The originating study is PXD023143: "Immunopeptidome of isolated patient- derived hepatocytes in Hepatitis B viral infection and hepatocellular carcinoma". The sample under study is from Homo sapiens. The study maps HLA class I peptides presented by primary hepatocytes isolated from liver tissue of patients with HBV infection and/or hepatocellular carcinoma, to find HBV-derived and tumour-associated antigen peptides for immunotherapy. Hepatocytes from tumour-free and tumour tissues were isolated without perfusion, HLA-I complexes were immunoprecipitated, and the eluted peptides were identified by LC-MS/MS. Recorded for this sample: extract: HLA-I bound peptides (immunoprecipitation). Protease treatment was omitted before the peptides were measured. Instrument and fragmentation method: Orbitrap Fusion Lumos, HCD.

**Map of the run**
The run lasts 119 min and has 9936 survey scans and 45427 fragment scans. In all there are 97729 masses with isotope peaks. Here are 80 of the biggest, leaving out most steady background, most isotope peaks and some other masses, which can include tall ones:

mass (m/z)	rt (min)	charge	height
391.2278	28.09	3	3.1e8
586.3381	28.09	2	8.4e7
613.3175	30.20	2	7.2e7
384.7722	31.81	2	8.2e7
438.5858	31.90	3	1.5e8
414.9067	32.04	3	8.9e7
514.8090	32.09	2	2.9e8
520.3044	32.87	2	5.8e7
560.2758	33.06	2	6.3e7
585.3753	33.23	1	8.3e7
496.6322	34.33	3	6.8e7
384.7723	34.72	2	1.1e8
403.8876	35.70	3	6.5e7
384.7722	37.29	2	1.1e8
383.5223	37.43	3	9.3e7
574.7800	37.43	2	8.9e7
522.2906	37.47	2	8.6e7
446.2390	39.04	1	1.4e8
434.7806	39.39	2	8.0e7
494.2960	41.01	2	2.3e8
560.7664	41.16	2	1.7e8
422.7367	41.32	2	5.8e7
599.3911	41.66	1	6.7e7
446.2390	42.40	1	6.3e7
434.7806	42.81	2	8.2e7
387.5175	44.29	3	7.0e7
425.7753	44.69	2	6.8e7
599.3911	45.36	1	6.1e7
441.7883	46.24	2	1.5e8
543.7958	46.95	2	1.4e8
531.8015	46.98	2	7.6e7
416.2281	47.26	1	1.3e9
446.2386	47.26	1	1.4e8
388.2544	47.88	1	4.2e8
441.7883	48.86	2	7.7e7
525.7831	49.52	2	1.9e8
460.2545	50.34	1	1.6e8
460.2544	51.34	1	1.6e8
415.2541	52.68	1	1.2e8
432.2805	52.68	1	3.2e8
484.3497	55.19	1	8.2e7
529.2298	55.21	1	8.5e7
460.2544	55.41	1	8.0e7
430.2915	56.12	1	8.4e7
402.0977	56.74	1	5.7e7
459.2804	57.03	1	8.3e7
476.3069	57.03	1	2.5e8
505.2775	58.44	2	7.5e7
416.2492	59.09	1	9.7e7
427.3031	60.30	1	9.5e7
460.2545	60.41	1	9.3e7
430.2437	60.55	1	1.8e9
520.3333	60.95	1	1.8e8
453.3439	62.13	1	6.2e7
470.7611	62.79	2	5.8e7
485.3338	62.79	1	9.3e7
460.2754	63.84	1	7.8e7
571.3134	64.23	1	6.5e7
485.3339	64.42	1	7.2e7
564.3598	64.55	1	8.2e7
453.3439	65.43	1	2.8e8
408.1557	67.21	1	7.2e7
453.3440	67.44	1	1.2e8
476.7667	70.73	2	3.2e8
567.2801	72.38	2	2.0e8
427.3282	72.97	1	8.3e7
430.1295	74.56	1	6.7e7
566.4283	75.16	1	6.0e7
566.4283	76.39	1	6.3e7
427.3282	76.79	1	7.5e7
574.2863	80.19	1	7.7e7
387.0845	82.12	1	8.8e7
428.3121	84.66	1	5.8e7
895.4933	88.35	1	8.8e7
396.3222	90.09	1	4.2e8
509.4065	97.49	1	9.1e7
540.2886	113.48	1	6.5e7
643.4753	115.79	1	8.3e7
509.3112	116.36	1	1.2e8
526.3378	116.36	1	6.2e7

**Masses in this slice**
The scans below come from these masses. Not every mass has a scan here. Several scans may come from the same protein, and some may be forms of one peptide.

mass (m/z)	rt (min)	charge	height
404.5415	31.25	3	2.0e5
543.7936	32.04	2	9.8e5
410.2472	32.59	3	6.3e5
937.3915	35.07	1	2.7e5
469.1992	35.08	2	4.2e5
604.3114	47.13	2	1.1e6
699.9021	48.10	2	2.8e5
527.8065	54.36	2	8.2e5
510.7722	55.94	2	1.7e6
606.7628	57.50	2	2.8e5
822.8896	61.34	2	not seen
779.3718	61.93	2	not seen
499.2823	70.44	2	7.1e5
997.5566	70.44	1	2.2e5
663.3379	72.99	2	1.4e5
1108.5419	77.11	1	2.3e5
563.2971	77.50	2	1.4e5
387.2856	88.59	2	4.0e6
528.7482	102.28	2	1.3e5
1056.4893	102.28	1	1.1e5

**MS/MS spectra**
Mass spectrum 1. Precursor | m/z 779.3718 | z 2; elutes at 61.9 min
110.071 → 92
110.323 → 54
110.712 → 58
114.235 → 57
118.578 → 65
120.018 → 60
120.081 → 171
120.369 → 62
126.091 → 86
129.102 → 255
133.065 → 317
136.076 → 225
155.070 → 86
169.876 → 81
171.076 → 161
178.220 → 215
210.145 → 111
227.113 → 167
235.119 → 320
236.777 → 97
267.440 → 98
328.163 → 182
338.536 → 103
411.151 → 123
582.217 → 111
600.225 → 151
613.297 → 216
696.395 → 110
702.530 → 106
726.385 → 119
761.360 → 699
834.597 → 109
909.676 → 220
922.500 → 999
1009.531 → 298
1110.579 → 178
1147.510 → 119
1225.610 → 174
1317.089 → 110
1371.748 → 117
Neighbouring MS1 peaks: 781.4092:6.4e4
Fragment matches:
- 110.07: immonium H
- 227.11: y2
- 328.16: y3
- 613.30: y6
- 726.39: y7
- 922.50: y9
- 1009.53: y10
- 1110.58: y11
- 1225.61: y12
Peptide matches:
1) SGSTDTSPVIDAVTHA 99%

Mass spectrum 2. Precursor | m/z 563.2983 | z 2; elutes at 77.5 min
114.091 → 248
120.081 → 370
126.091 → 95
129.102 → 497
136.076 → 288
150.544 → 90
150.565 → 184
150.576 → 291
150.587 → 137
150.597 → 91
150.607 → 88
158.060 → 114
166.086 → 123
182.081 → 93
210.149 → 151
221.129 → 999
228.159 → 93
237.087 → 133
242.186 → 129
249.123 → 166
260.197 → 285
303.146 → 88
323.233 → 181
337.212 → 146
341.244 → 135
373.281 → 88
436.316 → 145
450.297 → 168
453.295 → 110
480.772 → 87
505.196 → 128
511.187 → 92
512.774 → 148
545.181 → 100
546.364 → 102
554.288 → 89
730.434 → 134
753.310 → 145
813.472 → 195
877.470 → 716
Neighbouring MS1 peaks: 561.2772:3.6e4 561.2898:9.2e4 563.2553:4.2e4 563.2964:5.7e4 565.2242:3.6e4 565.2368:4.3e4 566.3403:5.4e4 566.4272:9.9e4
Fragment matches:
- 114.09: y1-H2O
- 120.08: immonium F
- 221.13: a2
- 242.19: y2-H2O
- 249.12: b2
- 260.20: y2
- 373.28: y3
- 480.77: y8-CH4SO²⁺
- 505.20: M(+15.99)DLE internal
- 511.19: b4
- 512.77: y8²⁺
- 554.29: p-H2O²⁺
- 730.43: y6
- 753.31: b6
- 813.47: y7-CH4SO
- 877.47: y7
Peptide matches:
1) TFM(+15.99)DLELKL 99%

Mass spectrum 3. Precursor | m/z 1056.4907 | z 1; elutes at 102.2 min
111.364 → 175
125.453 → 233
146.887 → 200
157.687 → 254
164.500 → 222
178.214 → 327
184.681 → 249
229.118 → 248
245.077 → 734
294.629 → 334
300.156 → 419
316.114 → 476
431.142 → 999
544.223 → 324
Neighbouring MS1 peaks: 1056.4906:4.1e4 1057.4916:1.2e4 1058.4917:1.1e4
Fragment matches:
- 229.12: DL internal
- 245.08: b2
- 300.16: ADL internal
- 316.11: b3
- 431.14: b4
- 544.22: b5
Peptide matches:
1) DEADLLFSF 95%

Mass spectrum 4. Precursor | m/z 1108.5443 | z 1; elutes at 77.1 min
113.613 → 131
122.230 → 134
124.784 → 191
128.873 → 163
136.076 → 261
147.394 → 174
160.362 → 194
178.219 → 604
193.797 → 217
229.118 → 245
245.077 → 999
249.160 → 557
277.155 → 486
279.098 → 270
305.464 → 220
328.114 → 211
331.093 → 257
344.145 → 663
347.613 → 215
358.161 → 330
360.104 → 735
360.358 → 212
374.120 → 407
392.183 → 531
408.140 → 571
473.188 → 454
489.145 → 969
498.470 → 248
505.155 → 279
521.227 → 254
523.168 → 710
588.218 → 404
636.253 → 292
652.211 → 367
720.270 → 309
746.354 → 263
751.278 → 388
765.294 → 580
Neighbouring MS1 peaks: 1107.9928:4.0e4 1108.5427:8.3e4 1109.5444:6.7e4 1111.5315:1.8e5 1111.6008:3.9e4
Fragment matches:
- 136.08: immonium Y
- 249.16: a2
- 277.16: b2
- 344.15: DEV internal
- 360.10: DED internal
- 374.12: EDE internal
- 392.18: b3
- 408.14: YDE internal
- 473.19: EDEV internal
- 489.15: DEDE internal
- 521.23: b4
- 523.17: YDED internal
- 636.25: b5
- 765.29: b6
Peptide matches:
1) IYDEDEVLL 99%

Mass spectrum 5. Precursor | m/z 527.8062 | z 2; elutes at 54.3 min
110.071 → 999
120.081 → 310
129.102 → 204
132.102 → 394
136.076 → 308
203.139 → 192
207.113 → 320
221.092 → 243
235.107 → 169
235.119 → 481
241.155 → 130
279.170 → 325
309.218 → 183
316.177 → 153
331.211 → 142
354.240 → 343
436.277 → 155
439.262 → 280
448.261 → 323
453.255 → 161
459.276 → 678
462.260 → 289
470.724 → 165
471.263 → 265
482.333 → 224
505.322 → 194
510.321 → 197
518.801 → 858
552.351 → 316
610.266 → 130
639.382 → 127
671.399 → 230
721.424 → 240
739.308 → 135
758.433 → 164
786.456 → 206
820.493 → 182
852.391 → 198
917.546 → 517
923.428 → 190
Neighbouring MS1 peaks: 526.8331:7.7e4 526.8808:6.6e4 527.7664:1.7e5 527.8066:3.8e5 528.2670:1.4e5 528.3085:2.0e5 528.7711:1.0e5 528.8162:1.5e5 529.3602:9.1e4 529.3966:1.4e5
Fragment matches:
- 110.07: immonium H
- 120.08: immonium F
- 132.10: y1
- 207.11: SF-CO internal
- 235.11: SF internal
- 235.12: b2
- 279.17: y2
- 316.18: b3-H2O
- 453.26: b8-H2O²⁺
- 459.28: y8²⁺
- 462.26: b8²⁺
- 518.80: p-H2O²⁺
- 552.35: PVNKI internal
- 639.38: PVNKIS internal
- 671.40: b6-H2O
- 721.42: y6
- 758.43: b7-H2O
- 820.49: y7
- 917.55: y8
Peptide matches:
1) HPVNKISFI 99%

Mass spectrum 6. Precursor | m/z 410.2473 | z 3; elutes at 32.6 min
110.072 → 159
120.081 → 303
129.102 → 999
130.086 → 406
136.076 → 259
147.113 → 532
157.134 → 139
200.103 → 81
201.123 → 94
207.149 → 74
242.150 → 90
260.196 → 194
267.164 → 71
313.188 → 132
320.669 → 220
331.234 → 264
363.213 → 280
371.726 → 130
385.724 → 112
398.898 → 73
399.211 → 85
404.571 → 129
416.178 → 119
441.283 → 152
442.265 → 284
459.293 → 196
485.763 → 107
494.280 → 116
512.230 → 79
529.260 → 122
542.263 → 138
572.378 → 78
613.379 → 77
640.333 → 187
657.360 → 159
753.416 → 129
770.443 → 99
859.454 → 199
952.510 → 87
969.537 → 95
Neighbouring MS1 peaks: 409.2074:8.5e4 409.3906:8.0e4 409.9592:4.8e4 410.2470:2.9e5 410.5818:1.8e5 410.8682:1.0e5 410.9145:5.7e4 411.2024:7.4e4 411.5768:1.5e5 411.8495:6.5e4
Fragment matches:
- 129.10: y1-H2O
- 130.09: y1-NH3
- 147.11: y1
- 200.10: QA internal
- 242.15: LQ internal
- 260.20: y2
- 313.19: LQA internal
- 320.67: b6-NH3²⁺
- 331.23: y3
- 385.72: b7²⁺
- 404.57: p-NH3³⁺
- 416.18: KGDD internal
- 441.28: y4-H2O
- 442.27: y4-NH3
- 459.29: y4
- 485.76: y9-NH3²⁺
- 494.28: y9²⁺
- 572.38: y5
- 640.33: b6-NH3
- 657.36: b6
- 753.42: b7-NH3
- 770.44: b7
- 859.45: y8
- 952.51: b9-NH3
- 969.54: b9
Peptide matches:
1) KLKGDDLQAIK 99%

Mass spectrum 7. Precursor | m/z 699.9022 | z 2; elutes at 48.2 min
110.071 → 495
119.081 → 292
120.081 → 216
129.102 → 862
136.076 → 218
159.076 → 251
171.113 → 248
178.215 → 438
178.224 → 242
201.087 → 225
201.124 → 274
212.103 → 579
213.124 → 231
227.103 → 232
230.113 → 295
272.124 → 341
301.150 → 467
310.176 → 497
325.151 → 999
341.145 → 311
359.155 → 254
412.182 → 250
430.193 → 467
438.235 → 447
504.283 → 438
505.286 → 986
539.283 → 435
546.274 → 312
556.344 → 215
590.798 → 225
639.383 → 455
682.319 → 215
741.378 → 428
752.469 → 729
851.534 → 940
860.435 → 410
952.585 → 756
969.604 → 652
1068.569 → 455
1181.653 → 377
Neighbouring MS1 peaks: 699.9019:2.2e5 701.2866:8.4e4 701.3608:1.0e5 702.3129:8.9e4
Fragment matches:
- 119.08: y1
- 159.08: b2
- 212.10: b3-H2O
- 230.11: b3
- 272.12: AAE internal
- 301.15: b4
- 359.16: SAAE internal
- 412.18: b5-H2O
- 430.19: b5
- 952.59: y10-NH3
- 969.60: y10
- 1068.57: b12
- 1181.65: b13
Peptide matches:
1) ASAAEPVGSKAVLVT-(-0.98) 99%

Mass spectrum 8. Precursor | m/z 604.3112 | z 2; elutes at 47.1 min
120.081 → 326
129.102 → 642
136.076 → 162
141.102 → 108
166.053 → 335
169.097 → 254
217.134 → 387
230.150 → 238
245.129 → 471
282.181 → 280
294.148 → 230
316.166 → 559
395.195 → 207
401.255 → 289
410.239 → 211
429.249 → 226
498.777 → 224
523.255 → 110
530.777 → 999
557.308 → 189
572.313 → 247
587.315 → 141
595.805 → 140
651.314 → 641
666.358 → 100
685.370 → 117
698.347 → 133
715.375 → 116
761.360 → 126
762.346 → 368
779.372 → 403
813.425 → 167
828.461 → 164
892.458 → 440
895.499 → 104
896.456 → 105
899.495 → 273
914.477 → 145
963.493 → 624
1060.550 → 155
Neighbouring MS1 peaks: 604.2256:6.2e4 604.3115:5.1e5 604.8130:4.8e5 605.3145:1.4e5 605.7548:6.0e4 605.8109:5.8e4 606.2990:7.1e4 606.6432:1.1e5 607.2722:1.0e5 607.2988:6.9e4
Fragment matches:
- 120.08: immonium F
- 141.10: PA-CO internal
- 166.05: y1
- 169.10: PA internal
- 217.13: a2
- 230.15: y2-CH4SO
- 245.13: b2
- 282.18: PAL internal
- 294.15: y2
- 316.17: b3
- 395.20: y3
- 401.26: a4
- 410.24: PALQ internal
- 429.25: b4
- 498.78: y10-CH4SO²⁺
- 523.26: y4
- 530.78: y10²⁺
- 557.31: b5
- 572.31: p-CH4SO²⁺
- 587.32: y6-CH4SO
- 651.31: y6
- 685.37: b7
- 715.38: y7-CH4SO
- 761.36: y7-H2O
- 762.35: y7-NH3
- 779.37: y7
- 813.43: b8
- 828.46: y8-CH4SO
- 892.46: y8
- 896.46: b9-H2O
- 899.50: y9-CH4SO
- 914.48: b9
- 963.49: y9
- 1060.55: y10
Peptide matches:
1) FPALQGAQTKM(+15.99) 99%

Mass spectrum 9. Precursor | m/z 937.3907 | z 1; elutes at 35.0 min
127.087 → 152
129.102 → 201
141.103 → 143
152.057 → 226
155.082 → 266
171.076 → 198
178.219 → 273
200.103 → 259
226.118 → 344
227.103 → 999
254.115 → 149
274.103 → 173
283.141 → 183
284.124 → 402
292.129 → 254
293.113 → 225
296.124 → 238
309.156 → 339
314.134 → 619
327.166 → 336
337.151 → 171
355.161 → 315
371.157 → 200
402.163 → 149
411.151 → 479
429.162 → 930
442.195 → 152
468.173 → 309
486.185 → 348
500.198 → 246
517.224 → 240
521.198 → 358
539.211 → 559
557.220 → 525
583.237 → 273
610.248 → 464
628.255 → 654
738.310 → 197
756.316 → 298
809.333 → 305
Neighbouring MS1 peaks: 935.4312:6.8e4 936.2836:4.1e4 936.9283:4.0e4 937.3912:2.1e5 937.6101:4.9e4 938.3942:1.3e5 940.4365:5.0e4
Fragment matches:
- 226.12: b3
- 274.10: SDA internal
- 284.12: GPE internal
- 292.13: y2-H2O
- 296.12: PES-H2O internal
- 314.13: PES internal
- 327.17: a4
- 337.15: b4-H2O
- 355.16: b4
- 371.16: GPES internal
- 402.16: SDAQ internal
- 429.16: PESD internal
- 442.20: b5
- 500.20: PESDA internal
- 539.21: b6-H2O
- 557.22: b6
- 583.24: y5
- 610.25: b7-H2O
- 628.26: b7
- 738.31: b8-H2O
- 756.32: b8
- 809.33: y7
Peptide matches:
1) AGPESDAQY 99%

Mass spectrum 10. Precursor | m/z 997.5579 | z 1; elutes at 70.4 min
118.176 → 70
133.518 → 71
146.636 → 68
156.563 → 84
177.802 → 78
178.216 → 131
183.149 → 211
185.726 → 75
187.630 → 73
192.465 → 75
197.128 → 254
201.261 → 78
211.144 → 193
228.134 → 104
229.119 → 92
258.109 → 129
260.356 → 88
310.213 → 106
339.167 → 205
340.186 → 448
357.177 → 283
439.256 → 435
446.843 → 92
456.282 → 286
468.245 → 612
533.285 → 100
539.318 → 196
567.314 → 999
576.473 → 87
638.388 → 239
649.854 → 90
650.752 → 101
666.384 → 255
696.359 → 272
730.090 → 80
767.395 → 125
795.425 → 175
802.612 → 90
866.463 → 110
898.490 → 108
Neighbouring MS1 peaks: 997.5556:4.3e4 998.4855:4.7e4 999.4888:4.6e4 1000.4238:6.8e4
Fragment matches:
- 197.13: b2
- 310.21: b3
- 339.17: EQV-H2O internal
- 340.19: PLE internal
- 357.18: EQV internal
- 439.26: b4
- 468.25: PLEQ internal
- 539.32: a5
- 567.31: b5
- 638.39: a6
- 666.38: b6
- 696.36: PLEQVE internal
- 795.43: b7
- 866.46: b8
- 898.49: y8
Peptide matches:
1) VPLEQVEAL 99%

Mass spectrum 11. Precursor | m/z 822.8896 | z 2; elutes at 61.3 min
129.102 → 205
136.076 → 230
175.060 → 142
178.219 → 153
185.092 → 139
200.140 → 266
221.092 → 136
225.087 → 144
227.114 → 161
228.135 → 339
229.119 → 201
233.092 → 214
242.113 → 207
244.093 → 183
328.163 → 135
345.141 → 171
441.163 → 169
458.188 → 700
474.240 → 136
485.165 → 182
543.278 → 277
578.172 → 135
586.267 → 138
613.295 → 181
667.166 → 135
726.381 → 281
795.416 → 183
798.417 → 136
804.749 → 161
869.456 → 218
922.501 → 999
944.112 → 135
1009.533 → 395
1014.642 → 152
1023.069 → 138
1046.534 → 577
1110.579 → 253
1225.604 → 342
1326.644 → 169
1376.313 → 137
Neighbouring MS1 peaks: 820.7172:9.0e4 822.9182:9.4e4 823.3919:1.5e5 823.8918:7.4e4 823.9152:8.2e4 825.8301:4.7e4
Compared with scan 1, the neutral mass is about 87.04 Da heavier. Recurring here: that scan's y2, y3, y6, y7, y9, y10, y11 and y12.
Fragment matches:
- 227.11: y2
- 328.16: y3
- 613.30: y6
- 726.38: y7
- 922.50: y9
- 1009.53: y10
- 1110.58: y11
- 1225.60: y12
- 1326.64: y13
Peptide matches:
1) SSGSTDTSPVIDAVTHA 99%

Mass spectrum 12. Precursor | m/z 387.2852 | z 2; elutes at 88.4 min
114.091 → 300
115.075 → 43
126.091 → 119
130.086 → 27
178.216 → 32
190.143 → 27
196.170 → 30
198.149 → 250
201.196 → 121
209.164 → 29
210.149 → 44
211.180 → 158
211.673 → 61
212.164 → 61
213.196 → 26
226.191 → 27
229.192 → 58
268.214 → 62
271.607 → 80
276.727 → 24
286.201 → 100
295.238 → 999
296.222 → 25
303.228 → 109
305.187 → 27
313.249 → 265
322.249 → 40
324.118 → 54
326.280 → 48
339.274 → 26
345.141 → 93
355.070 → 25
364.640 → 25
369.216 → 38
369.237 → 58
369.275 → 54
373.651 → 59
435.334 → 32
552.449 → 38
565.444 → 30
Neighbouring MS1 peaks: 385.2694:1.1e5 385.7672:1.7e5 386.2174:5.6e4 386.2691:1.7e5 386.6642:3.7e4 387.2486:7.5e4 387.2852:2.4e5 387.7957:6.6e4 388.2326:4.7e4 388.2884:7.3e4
Fragment matches: no assignments
Peptide matches: unassigned

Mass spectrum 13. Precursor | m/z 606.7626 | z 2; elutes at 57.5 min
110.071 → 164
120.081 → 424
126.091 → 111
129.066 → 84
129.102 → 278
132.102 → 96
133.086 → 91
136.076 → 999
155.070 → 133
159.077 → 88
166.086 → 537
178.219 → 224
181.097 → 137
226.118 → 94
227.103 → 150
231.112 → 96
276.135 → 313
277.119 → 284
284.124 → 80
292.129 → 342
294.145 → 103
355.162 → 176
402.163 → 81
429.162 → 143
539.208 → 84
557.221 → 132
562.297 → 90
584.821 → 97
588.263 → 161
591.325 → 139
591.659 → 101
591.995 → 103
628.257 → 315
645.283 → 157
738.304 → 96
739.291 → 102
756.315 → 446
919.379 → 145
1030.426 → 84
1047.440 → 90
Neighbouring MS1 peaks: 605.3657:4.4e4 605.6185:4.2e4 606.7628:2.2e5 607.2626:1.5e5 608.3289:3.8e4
Compared with scan 9, the neutral mass is about 275.13 Da heavier. The peaks in common include that scan's b3, b4, b6, b7 and b8.
Fragment matches:
- 120.08: immonium F
- 129.07: b2
- 136.08: immonium Y
- 166.09: y1
- 226.12: b3
- 227.10: PE internal
- 276.14: y2-H2O
- 277.12: y2-NH3
- 284.12: GPE internal
- 292.13: QY internal
- 294.15: y2
- 355.16: b4
- 402.16: SDAQ internal
- 429.16: PESD internal
- 539.21: b6-H2O
- 557.22: b6
- 628.26: b7
- 738.30: b8-H2O
- 739.29: b8-NH3
- 756.32: b8
- 919.38: b9
- 1047.44: b10
Peptide matches:
1) AGPESDAQYQF 99%

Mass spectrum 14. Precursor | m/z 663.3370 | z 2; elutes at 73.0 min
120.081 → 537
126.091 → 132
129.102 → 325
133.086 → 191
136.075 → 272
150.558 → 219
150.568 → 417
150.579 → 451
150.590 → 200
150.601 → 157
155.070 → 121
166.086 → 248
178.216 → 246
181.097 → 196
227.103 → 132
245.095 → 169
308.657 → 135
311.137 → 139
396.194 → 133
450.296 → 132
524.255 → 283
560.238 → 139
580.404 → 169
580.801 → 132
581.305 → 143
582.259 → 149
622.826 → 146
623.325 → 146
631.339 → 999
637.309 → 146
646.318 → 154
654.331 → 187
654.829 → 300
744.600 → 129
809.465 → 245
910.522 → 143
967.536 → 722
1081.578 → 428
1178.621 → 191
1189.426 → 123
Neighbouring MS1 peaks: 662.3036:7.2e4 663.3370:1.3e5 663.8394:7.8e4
Fragment matches:
- 120.08: immonium F
- 166.09: y1
- 181.10: b2-CH4SO
- 245.10: b2
- 524.26: b9²⁺
- 580.80: b10²⁺
- 581.31: y10-NH3²⁺
- 631.34: p-CH4SO²⁺
- 654.33: p-H2O²⁺
- 654.83: p-NH3²⁺
- 809.47: y6
- 910.52: y7
- 967.54: y8
- 1081.58: y9
- 1178.62: y10
Peptide matches:
1) M(+15.99)PNGTVQRFLF 99%

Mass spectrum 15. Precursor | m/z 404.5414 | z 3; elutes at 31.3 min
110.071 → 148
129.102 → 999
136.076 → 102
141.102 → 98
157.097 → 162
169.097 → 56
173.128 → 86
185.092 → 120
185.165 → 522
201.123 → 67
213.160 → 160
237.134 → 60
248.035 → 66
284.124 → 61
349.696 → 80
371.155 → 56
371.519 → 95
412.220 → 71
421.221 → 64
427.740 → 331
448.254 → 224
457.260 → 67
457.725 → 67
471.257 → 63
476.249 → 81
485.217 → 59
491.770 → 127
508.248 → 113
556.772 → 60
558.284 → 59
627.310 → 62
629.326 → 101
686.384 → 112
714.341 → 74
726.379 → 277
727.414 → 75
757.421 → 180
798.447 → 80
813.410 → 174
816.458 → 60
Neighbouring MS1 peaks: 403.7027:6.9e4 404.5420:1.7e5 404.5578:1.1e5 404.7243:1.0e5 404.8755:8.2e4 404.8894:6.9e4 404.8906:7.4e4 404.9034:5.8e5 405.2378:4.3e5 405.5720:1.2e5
Fragment matches:
- 136.08: immonium Y
- 371.52: y9³⁺
- 421.22: y3-CH4SO
- 457.73: y7²⁺
- 476.25: y8-CH4SO²⁺
- 485.22: y3
- 508.25: y8²⁺
- 556.77: y9²⁺
Peptide matches:
1) VPTSVKDM(+15.99)RY 90%

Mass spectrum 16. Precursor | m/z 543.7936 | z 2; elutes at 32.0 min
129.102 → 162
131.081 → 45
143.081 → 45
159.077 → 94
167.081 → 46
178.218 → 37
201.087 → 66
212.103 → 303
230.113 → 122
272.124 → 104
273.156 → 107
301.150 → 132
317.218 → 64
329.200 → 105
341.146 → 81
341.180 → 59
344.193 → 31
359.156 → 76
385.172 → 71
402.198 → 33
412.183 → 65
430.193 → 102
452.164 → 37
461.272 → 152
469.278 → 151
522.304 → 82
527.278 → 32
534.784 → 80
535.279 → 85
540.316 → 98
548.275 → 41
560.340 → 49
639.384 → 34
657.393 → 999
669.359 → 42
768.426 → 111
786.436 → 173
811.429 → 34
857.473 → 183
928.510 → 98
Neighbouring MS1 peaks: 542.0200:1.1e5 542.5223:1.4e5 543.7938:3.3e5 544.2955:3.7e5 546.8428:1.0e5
Relative to scan 7, this peptide measures about 312.22 Da lighter. Recurring here: scan 7's b2, b3, b4 and b5. Shifted by that mass: scan 7's y10 to 657.39 (y7 here).
Fragment matches:
- 131.08: a2
- 143.08: AA internal
- 159.08: b2
- 201.09: AE internal
- 212.10: b3-H2O
- 230.11: b3
- 272.12: AAE internal
- 273.16: a4
- 301.15: b4
- 317.22: y3
- 329.20: y7²⁺
- 341.18: PVGS internal
- 344.19: GSKA internal
- 359.16: SAAE internal
- 402.20: a5
- 412.18: b5-H2O
- 430.19: b5
- 461.27: y5
- 469.28: PVGSK internal
- 534.78: p-H2O²⁺
- 535.28: p-NH3²⁺
- 540.32: PVGSKA internal
- 560.34: y6
- 639.38: y7-H2O
- 657.39: y7
- 768.43: y8-H2O
- 786.44: y8
- 857.47: y9
- 928.51: y10
Peptide matches:
1) ASAAEPVGSKAV 99%

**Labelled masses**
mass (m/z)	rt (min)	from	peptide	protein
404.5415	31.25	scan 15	VPTSVKDM(+15.99)RY	SMCHD1
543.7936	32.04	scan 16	ASAAEPVGSKAV	BDH1
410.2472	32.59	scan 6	KLKGDDLQAIK	HNRNPC (or a close relative)
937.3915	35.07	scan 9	AGPESDAQY	ATP5MK
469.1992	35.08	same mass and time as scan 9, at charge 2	AGPESDAQY	ATP5MK
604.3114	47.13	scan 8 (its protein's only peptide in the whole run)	FPALQGAQTKM(+15.99)	WARS1 (rests on one peptide)
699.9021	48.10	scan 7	ASAAEPVGSKAVLVT-(-0.98)	BDH1
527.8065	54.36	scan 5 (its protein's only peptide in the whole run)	HPVNKISFI	DAB2 (rests on one peptide)
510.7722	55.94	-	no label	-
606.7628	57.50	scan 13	AGPESDAQYQF	ATP5MK
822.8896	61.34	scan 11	SSGSTDTSPVIDAVTHA	BDH1
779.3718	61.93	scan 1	SGSTDTSPVIDAVTHA	BDH1
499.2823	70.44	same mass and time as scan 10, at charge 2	VPLEQVEAL	UACA
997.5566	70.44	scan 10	VPLEQVEAL	UACA
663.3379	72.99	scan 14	M(+15.99)PNGTVQRFLF	BPTF
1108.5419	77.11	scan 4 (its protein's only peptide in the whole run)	IYDEDEVLL	PPP2R1A (or a close relative) (rests on one peptide)
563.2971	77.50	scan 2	TFM(+15.99)DLELKL	SMCHD1
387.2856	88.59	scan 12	no label	-
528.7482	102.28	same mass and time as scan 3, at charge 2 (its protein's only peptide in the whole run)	DEADLLFSF	DDX56 (rests on one peptide)
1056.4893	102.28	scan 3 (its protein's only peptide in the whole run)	DEADLLFSF	DDX56 (rests on one peptide)

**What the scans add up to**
- Scans 1, 7, 11 and 16: 4 peptides of D-beta-hydroxybutyrate dehydrogenase, mitochondrial (BDH1, Q02338). These scans cover residues 47-61 and 289-305 of its 343 residues.
- Scans 2 and 15: 2 peptides of Structural maintenance of chromosomes flexible hinge domain-containing protein 1 (SMCHD1, A6NHR9). These scans cover residues 527-535 and 1114-1123 of its 2005 residues.
- Scans 9 and 13: 2 peptides of ATP synthase F(0) complex subunit k, mitochondrial (ATP5MK, Q96IX5). These scans cover residues 2-12 of its 58 residues.